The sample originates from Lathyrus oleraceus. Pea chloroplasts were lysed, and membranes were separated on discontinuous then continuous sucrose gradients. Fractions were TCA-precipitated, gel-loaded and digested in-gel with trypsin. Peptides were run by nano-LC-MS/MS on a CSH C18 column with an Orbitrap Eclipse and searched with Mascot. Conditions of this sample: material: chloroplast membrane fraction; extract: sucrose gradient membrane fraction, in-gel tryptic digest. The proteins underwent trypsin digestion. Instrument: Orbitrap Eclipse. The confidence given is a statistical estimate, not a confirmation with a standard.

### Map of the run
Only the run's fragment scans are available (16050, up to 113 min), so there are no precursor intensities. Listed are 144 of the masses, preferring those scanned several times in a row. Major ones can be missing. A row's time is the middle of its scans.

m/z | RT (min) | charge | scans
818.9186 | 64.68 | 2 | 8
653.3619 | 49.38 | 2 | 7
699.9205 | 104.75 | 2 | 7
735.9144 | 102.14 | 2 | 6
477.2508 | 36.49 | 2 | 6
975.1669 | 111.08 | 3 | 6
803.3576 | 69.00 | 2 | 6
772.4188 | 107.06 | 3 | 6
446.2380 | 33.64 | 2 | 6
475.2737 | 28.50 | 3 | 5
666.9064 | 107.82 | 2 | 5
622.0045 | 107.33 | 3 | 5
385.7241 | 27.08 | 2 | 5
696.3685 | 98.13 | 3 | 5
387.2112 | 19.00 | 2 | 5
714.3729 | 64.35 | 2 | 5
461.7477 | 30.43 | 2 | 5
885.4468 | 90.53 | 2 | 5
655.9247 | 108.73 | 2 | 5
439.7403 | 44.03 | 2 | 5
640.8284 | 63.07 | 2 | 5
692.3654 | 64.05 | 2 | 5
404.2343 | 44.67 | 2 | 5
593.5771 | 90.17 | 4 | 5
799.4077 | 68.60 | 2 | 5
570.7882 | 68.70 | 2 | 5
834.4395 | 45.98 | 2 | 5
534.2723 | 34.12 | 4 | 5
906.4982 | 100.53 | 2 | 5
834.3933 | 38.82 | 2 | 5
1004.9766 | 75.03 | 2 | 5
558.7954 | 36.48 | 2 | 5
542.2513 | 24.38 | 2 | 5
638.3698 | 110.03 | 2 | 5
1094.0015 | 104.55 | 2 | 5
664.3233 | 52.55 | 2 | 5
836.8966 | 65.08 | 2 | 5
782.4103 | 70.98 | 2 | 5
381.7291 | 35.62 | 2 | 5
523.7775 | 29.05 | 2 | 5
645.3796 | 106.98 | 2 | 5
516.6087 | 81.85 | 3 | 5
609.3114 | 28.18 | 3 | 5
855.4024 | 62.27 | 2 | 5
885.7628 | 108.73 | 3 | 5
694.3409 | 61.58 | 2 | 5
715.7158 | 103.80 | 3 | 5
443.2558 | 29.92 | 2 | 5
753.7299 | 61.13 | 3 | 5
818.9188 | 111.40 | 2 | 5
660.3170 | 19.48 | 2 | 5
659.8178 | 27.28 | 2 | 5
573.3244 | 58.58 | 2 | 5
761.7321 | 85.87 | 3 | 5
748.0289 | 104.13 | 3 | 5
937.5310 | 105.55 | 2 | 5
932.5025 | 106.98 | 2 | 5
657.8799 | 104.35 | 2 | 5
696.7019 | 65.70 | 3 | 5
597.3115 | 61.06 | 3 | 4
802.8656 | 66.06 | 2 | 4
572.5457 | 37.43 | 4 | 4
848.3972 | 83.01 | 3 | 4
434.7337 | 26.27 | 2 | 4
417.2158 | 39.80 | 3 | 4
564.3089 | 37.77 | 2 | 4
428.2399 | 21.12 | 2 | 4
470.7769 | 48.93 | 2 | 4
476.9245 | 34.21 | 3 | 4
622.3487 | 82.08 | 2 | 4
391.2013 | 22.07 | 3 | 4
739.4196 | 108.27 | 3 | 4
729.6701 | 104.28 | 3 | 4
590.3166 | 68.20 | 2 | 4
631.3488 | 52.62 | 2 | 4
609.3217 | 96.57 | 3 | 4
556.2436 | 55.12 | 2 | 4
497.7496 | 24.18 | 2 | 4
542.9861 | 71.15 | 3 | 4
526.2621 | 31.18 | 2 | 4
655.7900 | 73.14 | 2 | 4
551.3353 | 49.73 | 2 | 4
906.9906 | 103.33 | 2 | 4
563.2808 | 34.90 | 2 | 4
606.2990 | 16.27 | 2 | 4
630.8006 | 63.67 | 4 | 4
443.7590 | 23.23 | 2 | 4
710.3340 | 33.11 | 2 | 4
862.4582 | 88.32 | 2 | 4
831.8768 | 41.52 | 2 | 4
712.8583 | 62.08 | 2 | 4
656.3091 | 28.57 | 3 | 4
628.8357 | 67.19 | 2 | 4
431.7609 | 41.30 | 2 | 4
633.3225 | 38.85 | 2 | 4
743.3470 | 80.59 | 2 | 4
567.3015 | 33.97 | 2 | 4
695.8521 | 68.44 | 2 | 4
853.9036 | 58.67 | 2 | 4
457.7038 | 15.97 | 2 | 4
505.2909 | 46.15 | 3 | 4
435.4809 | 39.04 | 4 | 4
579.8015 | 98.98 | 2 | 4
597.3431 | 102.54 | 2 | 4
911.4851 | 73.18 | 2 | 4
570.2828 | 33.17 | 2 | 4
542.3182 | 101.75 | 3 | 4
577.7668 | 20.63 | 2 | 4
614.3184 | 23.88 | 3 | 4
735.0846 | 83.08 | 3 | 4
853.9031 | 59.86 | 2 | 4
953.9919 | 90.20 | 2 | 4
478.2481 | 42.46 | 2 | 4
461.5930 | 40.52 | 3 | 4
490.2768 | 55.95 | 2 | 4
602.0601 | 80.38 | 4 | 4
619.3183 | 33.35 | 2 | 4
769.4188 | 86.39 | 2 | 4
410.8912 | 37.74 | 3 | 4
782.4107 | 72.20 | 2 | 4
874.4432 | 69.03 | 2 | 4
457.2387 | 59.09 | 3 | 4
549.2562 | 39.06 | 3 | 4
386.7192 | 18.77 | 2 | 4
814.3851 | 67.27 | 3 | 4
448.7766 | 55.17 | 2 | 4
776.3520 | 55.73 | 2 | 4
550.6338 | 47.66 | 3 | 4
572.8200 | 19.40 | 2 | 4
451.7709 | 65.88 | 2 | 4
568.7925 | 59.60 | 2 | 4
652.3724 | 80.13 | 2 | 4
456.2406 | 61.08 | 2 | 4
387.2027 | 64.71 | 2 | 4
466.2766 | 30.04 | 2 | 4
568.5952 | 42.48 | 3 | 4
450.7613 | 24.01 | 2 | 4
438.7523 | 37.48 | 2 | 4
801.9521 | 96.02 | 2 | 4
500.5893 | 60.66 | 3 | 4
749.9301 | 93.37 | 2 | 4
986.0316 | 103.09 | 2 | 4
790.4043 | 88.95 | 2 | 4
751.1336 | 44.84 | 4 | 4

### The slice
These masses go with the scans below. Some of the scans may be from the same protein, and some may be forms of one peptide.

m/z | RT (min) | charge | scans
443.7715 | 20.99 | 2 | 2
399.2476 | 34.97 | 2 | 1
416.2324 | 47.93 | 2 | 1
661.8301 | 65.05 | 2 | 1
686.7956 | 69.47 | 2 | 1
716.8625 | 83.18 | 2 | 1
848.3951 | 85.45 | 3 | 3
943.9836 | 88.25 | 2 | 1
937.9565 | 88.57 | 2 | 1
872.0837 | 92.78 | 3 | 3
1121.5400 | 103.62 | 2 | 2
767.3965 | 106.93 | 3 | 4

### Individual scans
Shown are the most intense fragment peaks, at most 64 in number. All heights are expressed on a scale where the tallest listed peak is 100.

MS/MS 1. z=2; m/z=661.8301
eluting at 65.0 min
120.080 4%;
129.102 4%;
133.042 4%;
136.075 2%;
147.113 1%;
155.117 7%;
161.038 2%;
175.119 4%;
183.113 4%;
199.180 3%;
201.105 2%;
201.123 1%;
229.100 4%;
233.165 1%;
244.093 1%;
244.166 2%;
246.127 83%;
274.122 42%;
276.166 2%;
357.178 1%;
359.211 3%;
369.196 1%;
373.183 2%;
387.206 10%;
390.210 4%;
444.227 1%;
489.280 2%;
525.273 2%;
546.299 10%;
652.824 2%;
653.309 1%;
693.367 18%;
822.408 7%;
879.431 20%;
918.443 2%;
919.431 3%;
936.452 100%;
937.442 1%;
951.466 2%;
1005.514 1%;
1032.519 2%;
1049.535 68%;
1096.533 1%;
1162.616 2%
Sequence: C[Carbamidomethyl]LIGGEFGVNTR - secure
Source protein: Uncharacterized protein (KIW84_032157, A0A9D4XUD1)
What each peak is: 175.119 y_1; 276.166 y_2; 390.210 y_3; 489.280 y_4; 546.299 y_5; 693.367 y_6; 822.408 y_7; 879.431 y_8; 936.452 y_9; 1049.535 y_10; 525.273 y_10²⁺; 1162.616 y_11; 274.122 b_2; 387.206 b_3; 444.227 b_4; 373.183 y_3-NH3; 918.443 y_9-H2O; 919.431 y_9-NH3; 1032.519 y_10-NH3; 369.196 b_3-H2O; 133.042 a_1; 246.127 a_2; 359.211 a_3; 652.824 prec-H2O²⁺; 244.093 int. GGE; 357.178 int. IGGE; 120.080 F immonium

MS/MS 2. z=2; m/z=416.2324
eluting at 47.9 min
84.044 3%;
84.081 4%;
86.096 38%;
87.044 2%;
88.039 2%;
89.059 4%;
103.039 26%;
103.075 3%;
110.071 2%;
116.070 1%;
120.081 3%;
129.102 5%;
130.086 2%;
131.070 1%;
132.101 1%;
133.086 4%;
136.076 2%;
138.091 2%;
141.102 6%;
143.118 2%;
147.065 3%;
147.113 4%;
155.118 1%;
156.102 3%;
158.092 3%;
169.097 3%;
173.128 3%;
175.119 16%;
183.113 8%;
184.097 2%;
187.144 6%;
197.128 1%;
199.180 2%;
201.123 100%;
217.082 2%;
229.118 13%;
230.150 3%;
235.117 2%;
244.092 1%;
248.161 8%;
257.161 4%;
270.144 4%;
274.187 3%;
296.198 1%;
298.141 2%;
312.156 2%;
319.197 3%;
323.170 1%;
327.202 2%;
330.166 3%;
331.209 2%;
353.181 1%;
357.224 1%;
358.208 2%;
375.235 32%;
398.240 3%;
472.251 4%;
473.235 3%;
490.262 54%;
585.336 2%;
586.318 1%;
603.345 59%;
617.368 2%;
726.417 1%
Sequence: DLIDTVR - probable
Source protein: diaminopimelate decarboxylase (KIW84_024451, A0A9D5BCC6)
What each peak is: 175.119 y_1; 274.187 y_2; 375.235 y_3; 490.262 y_4; 603.345 y_5; 229.118 b_2; 158.092 y_1-NH3; 257.161 y_2-NH3; 357.224 y_3-H2O; 358.208 y_3-NH3; 472.251 y_4-H2O; 473.235 y_4-NH3; 585.336 y_5-H2O; 586.318 y_5-NH3; 88.039 a_1; 201.123 a_2; 217.082 int. DT; 312.156 int. IDT-H2O; 330.166 int. IDT; 86.096 L/I immonium

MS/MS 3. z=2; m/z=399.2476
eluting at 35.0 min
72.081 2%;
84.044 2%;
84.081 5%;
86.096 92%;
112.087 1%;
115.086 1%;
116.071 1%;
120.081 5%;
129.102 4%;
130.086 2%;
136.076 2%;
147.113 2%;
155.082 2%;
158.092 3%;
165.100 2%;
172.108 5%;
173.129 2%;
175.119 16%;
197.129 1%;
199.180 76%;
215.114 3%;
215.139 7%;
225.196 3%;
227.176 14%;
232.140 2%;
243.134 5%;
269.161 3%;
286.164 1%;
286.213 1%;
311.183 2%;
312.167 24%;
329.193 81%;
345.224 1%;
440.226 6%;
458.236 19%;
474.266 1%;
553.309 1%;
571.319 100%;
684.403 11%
Sequence: LIIEPGR - secure
Source protein: diaminopimelate decarboxylase (KIW84_024451, A0A9D5BCC6)
What each peak is: 175.119 y_1; 232.140 y_2; 329.193 y_3; 458.236 y_4; 571.319 y_5; 286.164 y_5²⁺; 684.403 y_6; 227.176 b_2; 158.092 y_1-NH3; 215.114 y_2-NH3; 311.183 y_3-H2O; 312.167 y_3-NH3; 440.226 y_4-H2O; 553.309 y_5-H2O; 199.180 a_2; 155.082 int. PG; 215.139 int. IE-CO; 243.134 int. IE; 84.044 E-H2O immonium; 86.096 L/I immonium; 112.087 R-NH3 immonium

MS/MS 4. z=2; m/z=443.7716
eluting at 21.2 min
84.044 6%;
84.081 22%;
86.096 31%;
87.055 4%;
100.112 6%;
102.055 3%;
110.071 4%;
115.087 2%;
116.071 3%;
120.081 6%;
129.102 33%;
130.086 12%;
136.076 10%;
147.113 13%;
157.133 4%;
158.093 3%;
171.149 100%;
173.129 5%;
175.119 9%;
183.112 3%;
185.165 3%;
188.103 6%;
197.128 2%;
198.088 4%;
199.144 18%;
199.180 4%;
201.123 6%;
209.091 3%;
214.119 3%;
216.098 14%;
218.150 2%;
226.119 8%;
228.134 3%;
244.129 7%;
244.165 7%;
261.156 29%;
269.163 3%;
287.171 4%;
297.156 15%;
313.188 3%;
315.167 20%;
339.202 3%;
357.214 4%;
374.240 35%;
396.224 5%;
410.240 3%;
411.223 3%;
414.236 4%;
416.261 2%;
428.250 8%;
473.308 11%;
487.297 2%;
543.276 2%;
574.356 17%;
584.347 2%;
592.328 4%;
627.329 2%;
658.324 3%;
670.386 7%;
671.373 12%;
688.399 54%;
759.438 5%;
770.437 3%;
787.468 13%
Sequence: VVNTVLNK - secure
Source protein: Ketoreductase domain-containing protein (KIW84_052652, A0A9D5AHQ7)
What each peak is: 147.113 y_1; 261.156 y_2; 374.240 y_3; 473.308 y_4; 574.356 y_5; 688.399 y_6; 787.468 y_7; 199.144 b_2; 313.188 b_3; 414.236 b_4; 129.102 y_1-H2O; 130.086 y_1-NH3; 244.129 y_2-NH3; 357.214 y_3-NH3; 670.386 y_6-H2O; 671.373 y_6-NH3; 770.437 y_7-NH3; 396.224 b_4-H2O; 171.149 a_2; 173.129 int. TV-CO; 183.112 int. TV-H2O; 188.103 int. NT-CO; 198.088 int. NT-H2O; 201.123 int. TV; 214.119 int. VN; 216.098 int. NT; 228.134 int. LN; 297.156 int. VNT-H2O; 315.167 int. VNT; 428.250 int. NTVL; 84.081 K-NH3 immonium; 86.096 L/I immonium; 87.055 N immonium

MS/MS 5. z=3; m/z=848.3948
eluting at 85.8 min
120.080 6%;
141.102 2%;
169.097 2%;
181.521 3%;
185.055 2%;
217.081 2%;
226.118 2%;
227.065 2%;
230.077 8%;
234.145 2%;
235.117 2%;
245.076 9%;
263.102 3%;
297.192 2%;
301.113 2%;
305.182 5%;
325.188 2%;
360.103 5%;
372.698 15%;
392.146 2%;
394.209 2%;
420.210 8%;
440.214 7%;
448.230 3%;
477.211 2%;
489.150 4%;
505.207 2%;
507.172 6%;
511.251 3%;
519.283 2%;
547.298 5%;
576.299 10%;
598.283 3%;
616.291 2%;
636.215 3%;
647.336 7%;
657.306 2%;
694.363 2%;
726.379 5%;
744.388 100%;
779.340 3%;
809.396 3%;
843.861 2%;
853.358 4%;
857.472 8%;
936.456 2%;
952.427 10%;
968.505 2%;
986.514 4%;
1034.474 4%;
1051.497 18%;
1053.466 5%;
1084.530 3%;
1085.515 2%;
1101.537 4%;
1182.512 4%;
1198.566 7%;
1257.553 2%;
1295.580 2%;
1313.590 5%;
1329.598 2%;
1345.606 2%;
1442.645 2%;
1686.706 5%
Sequence: N[Deamidated]NAGFPHNVVFDEDEIPAGVDASK - favoured or NN[Deamidated]AGFPHNVVFDEDEIPAGVDASK - outside chance
The doubt is over which residue is modified.
Source protein: Plastocyanin, chloroplastic (PETE, P16002)
What each peak is for the first candidate: 234.145 y_2; 305.182 y_3; 420.210 y_4; 519.283 y_5; 576.299 y_6; 647.336 y_7; 744.388 y_8; 372.698 y_8²⁺; 857.472 y_9; 986.514 y_10; 1101.537 y_11; 1345.606 y_13; 230.077 b_2; 301.113 b_3; 505.207 b_5; 853.358 b_8; 952.427 b_9; 1051.497 b_10; 1198.566 b_11; 1313.590 b_12; 657.306 b_12²⁺; 1442.645 b_13; 779.340 b_14²⁺; 1686.706 b_15; 843.861 b_15²⁺; 726.379 y_8-H2O; 968.505 y_10-H2O; 1034.474 b_10-NH3; 1295.580 b_12-H2O; 477.211 a_5; 141.102 int. PA-CO; 169.097 int. PA; 217.081 int. DE-CO; 226.118 int. PAG; 227.065 int. DE-H2O; 235.117 int. PH; 245.076 int. DE; 263.102 int. FD; 325.188 int. PAGV; 360.103 int. DED; 392.146 int. FDE; 440.214 int. PAGVD; 448.230 int. PHNV; 507.172 int. FDED; 511.251 int. PAGVDA; 547.298 int. PHNVV; 694.363 int. PHNVVF; 120.080 F immonium

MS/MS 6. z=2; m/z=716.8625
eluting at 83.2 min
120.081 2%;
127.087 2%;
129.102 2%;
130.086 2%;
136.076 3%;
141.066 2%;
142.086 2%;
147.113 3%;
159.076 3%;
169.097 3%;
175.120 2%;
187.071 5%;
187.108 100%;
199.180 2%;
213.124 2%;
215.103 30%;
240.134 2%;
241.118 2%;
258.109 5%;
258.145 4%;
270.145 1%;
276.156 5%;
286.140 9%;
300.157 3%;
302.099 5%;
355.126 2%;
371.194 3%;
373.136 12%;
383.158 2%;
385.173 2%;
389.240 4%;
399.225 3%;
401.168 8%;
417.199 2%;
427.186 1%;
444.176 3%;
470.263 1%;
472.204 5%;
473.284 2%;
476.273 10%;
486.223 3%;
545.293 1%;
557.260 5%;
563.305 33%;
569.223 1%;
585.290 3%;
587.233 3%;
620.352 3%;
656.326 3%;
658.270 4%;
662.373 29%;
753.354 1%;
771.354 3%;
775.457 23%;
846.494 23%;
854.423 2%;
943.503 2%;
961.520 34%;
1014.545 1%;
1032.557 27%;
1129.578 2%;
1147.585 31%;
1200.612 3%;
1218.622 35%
Sequence: DVADADALVSSLEK - secure
Source protein: monodehydroascorbate reductase (NADH) (KIW84_070820, A0A9D4ZSE2)
What each peak is: 147.113 y_1; 276.156 y_2; 389.240 y_3; 476.273 y_4; 563.305 y_5; 662.373 y_6; 775.457 y_7; 846.494 y_8; 961.520 y_9; 1032.557 y_10; 1147.585 y_11; 1218.622 y_12; 215.103 b_2; 286.140 b_3; 401.168 b_4; 472.204 b_5; 587.233 b_6; 658.270 b_7; 771.354 b_8; 129.102 y_1-H2O; 130.086 y_1-NH3; 545.293 y_5-H2O; 943.503 y_9-H2O; 1014.545 y_10-H2O; 1129.578 y_11-H2O; 1200.612 y_12-H2O; 383.158 b_4-H2O; 569.223 b_6-H2O; 187.108 a_2; 258.145 a_3; 159.076 int. AD-CO; 187.071 int. AD; 258.109 int. ADA; 300.157 int. DAL; 302.099 int. DAD; 371.194 int. ADAL; 373.136 int. ADAD; 399.225 int. DALV; 417.199 int. SSLE

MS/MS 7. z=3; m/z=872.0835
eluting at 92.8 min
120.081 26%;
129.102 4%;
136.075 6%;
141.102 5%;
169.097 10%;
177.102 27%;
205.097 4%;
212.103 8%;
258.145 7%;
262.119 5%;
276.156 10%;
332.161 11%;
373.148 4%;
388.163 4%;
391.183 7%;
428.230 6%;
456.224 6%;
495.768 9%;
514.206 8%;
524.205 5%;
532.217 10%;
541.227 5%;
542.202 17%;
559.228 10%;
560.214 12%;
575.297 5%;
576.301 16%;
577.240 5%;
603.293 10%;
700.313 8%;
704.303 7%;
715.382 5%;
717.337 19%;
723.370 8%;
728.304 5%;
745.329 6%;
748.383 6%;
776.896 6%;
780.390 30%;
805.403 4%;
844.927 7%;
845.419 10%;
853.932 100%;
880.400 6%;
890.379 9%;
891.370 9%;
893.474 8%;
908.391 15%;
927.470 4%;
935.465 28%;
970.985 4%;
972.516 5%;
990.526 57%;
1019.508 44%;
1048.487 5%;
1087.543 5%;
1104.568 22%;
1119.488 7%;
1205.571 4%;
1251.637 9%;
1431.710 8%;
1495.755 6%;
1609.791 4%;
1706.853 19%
Sequence: GFGGSGNPAYPGGPFFNPLGFGKDEK - secure
Source protein: Chlorophyll a-b binding protein 3, chloroplastic (lhca3, Q32904)
What each peak is: 276.156 y_2; 391.183 y_3; 576.301 y_5; 723.370 y_6; 780.390 y_7; 893.474 y_8; 990.526 y_9; 495.768 y_9²⁺; 1104.568 y_10; 1251.637 y_11; 1495.755 y_13; 748.383 y_13²⁺; 776.896 y_14²⁺; 1609.791 y_15; 805.403 y_15²⁺; 1706.853 y_16; 853.932 y_16²⁺; 935.465 y_17²⁺; 970.985 y_18²⁺; 1019.508 y_19²⁺; 1205.571 y_24²⁺; 205.097 b_2; 262.119 b_3; 577.240 b_7; 745.329 b_9; 908.391 b_10; 1119.488 b_13; 129.102 y_1-H2O; 258.145 y_2-H2O; 972.516 y_9-H2O; 1087.543 y_10-NH3; 844.927 y_16-H2O²⁺; 845.419 y_16-NH3²⁺; 388.163 b_5-H2O; 559.228 b_7-H2O; 560.214 b_7-NH3; 728.304 b_9-NH3; 890.379 b_10-H2O; 891.370 b_10-NH3; 177.102 a_2; 717.337 a_9; 880.400 a_10; 141.102 int. PA-CO; 169.097 int. PA; 212.103 int. NP; 332.161 int. PAY; 456.224 int. PGGPF; 603.293 int. PFFNP; 120.081 F immonium; 136.075 Y immonium

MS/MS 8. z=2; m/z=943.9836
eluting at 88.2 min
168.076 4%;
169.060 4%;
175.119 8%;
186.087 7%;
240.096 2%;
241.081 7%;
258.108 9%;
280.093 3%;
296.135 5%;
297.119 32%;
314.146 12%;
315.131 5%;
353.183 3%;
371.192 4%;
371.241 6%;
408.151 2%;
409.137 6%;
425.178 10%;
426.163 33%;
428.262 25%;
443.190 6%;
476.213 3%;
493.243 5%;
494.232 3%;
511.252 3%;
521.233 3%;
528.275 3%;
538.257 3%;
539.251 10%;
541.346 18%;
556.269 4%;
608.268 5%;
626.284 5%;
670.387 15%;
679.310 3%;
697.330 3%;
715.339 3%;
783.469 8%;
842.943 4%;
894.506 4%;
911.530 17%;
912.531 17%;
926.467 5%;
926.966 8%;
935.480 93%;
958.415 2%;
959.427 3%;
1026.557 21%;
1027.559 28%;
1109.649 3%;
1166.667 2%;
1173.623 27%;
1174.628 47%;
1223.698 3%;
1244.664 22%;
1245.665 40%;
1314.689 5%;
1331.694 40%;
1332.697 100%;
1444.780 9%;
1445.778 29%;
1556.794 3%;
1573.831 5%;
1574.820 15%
Sequence: QGQELSAFDQLELGPVR - secure
Source protein: Mitochondrial adenine nucleotide transporter BTL3 (KIW84_054018, A0A9D4WUH5)
What each peak is: 175.119 y_1; 371.241 y_3; 428.262 y_4; 541.346 y_5; 670.387 y_6; 783.469 y_7; 911.530 y_8; 1026.557 y_9; 1173.623 y_10; 1244.664 y_11; 1331.694 y_12; 1444.780 y_13; 1573.831 y_14; 186.087 b_2; 314.146 b_3; 443.190 b_4; 556.269 b_5; 894.506 y_8-NH3; 1556.794 y_14-NH3; 168.076 b_2-H2O; 169.060 b_2-NH3; 296.135 b_3-H2O; 297.119 b_3-NH3; 425.178 b_4-H2O; 426.163 b_4-NH3; 538.257 b_5-H2O; 539.251 b_5-NH3; 626.284 b_6-NH3; 528.275 a_5; 240.096 int. QE-H2O; 258.108 int. QE; 315.131 int. GQE; 353.183 int. QEL-H2O; 371.192 int. QEL; 912.531 y_8 isotope

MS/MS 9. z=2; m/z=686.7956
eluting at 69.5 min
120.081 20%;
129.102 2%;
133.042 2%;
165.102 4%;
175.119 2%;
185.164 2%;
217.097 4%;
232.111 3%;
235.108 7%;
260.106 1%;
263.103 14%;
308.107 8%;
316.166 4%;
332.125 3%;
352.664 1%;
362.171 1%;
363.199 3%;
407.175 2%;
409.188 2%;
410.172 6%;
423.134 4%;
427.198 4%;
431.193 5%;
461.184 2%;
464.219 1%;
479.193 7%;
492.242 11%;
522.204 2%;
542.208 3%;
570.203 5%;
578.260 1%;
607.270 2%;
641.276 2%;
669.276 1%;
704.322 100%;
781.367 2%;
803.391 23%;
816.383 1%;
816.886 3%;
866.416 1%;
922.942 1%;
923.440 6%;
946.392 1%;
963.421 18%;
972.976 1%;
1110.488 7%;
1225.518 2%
Sequence: FDFC[Carbamidomethyl]VPDETSR - secure
Source protein: Plastid division regulator MinE (KIW84_023729, A0A9D5BC48)
What each peak is: 175.119 y_1; 363.199 y_3; 492.242 y_4; 607.270 y_5; 704.322 y_6; 352.664 y_6²⁺; 803.391 y_7; 963.421 y_8; 1110.488 y_9; 1225.518 y_10; 263.103 b_2; 410.172 b_3; 570.203 b_4; 669.276 b_5; 946.392 y_8-NH3; 235.108 a_2; 542.208 a_4; 641.276 a_5; 232.111 int. C[Carbamidomethyl]V-CO; 260.106 int. C[Carbamidomethyl]V; 308.107 int. FC[Carbamidomethyl]; 407.175 int. FC[Carbamidomethyl]V; 423.134 int. DFC[Carbamidomethyl]; 522.204 int. DFC[Carbamidomethyl]V; 120.081 F immonium; 133.042 C(cam) immonium

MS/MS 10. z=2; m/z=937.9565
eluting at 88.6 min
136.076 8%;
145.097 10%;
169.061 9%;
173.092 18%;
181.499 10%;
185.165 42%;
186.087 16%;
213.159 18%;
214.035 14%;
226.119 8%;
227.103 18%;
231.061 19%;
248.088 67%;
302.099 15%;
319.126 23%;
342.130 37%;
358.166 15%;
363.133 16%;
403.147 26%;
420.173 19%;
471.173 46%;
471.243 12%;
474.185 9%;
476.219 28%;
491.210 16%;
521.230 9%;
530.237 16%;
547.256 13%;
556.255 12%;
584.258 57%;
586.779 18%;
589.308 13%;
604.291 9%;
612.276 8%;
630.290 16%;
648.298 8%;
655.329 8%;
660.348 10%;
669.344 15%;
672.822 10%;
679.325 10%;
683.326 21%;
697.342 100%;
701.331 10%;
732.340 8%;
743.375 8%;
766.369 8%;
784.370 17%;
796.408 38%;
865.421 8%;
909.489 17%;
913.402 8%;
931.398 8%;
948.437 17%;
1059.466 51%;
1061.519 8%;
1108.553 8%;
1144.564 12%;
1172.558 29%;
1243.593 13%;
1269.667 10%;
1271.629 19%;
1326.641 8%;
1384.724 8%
Sequence: VIPEDELLSM[Oxidation]QLATAND - secure
Source protein: Ferulic acid decarboxylase 1 (KIW84_046432, A0A9D5AY76)
What each peak is: 248.088 y_2; 319.126 y_3; 420.173 y_4; 491.210 y_5; 604.291 y_6; 732.340 y_7; 213.159 b_2; 683.326 b_6; 796.408 b_7; 909.489 b_8; 1271.629 b_11; 1384.724 b_12; 231.061 y_2-NH3; 302.099 y_3-NH3; 403.147 y_4-NH3; 474.185 y_5-NH3; 185.165 a_2; 655.329 a_6; 342.130 int. PED; 363.133 int. SM[Oxidation]Q; 471.173 int. PEDE; 471.243 int. DELL; 476.219 int. LSM[Oxidation]Q; 584.258 int. PEDEL; 697.342 int. PEDELL

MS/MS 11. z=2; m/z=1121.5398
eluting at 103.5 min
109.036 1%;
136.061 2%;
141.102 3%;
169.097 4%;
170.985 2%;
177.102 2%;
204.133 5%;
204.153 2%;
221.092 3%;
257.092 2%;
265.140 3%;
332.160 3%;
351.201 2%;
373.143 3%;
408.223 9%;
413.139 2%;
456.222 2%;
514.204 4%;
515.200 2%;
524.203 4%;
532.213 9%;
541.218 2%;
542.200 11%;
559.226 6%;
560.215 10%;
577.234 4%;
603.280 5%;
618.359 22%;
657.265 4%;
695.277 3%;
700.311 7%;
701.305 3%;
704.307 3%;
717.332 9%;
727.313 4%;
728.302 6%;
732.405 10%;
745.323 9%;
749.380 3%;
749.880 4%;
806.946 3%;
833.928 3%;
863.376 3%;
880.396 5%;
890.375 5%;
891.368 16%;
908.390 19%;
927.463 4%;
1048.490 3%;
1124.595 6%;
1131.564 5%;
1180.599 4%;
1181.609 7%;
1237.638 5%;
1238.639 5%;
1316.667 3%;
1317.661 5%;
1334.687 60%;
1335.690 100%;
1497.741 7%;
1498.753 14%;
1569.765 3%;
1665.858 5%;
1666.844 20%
Relative to scan 7, this peptide measures about 372.16 Da lighter. The peaks in common include that scan's b_7, b_9 and b_10. Shifted by that mass: that scan's y_5 to 204.133 (y_2 here), y_6 to 351.201 (y_3 here), y_7 to 408.223 (y_4 here), y_9 to 618.359 (y_6 here), y_10 to 732.405 (y_7 here).
Sequence: GFGGSGNPAYPGGPFFNPLGFGK - probable
Source protein: Chlorophyll a-b binding protein 3, chloroplastic (lhca3, Q32904)
What each peak is: 204.133 y_2; 351.201 y_3; 408.223 y_4; 618.359 y_6; 732.405 y_7; 1180.599 y_11; 1237.638 y_12; 1334.687 y_13; 1497.741 y_14; 749.380 y_14²⁺; 1665.858 y_16; 577.234 b_7; 745.323 b_9; 908.390 b_10; 1317.661 y_13-NH3; 559.226 b_7-H2O; 560.215 b_7-NH3; 657.265 b_8-NH3; 727.313 b_9-H2O; 728.302 b_9-NH3; 890.375 b_10-H2O; 891.368 b_10-NH3; 177.102 a_2; 717.332 a_9; 880.396 a_10; 141.102 int. PA-CO; 169.097 int. PA; 332.160 int. PAY; 456.222 int. PGGPF; 749.880 y_14²⁺ isotope; 1238.639 y_12 isotope

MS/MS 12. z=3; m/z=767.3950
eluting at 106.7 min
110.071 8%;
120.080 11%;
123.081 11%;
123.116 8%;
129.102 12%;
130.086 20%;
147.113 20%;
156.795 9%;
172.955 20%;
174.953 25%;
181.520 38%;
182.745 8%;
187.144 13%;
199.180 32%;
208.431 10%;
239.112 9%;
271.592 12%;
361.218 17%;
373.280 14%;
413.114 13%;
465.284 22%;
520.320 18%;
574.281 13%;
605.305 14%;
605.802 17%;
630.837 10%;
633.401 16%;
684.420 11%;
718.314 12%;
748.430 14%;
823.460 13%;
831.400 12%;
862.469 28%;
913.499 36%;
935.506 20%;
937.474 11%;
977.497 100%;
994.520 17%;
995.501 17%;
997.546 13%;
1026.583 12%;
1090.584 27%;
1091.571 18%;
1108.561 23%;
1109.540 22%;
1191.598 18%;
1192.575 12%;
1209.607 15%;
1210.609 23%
Sequence: none found
Seems to contain ions of: IITHPNFNGNTLDNDIM[Oxidation]LIK (3+, m/z 767.06): 147.113 y_1; 373.280 y_3; 465.284 b_4; 520.320 y_4; 633.401 y_5; 748.430 y_6; 862.469 y_7; 977.497 y_8; 1090.584 y_9; 1108.561 b_10; 1209.607 b_11

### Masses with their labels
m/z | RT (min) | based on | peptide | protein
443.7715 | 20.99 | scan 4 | VVNTVLNK | Ketoreductase domain-containing protein (A0A9D5AHQ7)
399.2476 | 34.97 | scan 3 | LIIEPGR | diaminopimelate decarboxylase (A0A9D5BCC6)
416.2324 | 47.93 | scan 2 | DLIDTVR | diaminopimelate decarboxylase (A0A9D5BCC6)
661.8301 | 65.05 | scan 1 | C[Carbamidomethyl]LIGGEFGVNTR | Uncharacterized protein (A0A9D4XUD1)
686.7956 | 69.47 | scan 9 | FDFC[Carbamidomethyl]VPDETSR | Plastid division regulator MinE (A0A9D5BC48)
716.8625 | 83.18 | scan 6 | DVADADALVSSLEK | monodehydroascorbate reductase (NADH) (A0A9D4ZSE2)
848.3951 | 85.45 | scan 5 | N[Deamidated]NAGFPHNVVFDEDEIPAGVDASK (site uncertain) | PETE
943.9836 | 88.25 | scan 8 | QGQELSAFDQLELGPVR | Mitochondrial adenine nucleotide transporter BTL3 (A0A9D4WUH5)
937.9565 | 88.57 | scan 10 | VIPEDELLSM[Oxidation]QLATAND | Ferulic acid decarboxylase 1 (A0A9D5AY76)
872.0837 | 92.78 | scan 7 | GFGGSGNPAYPGGPFFNPLGFGKDEK | lhca3
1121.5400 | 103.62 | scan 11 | GFGGSGNPAYPGGPFFNPLGFGK | lhca3
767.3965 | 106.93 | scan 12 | unknown | -

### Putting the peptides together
- Scans 2 and 3: 2 peptides of diaminopimelate decarboxylase (KIW84_024451, A0A9D5BCC6). These scans cover residues 325-331 and 341-347 of its 488 residues.
- Scans 7 and 11: 2 peptides of Chlorophyll a-b binding protein 3, chloroplastic (lhca3, Q32904). These scans cover residues 193-218 of its 275 residues.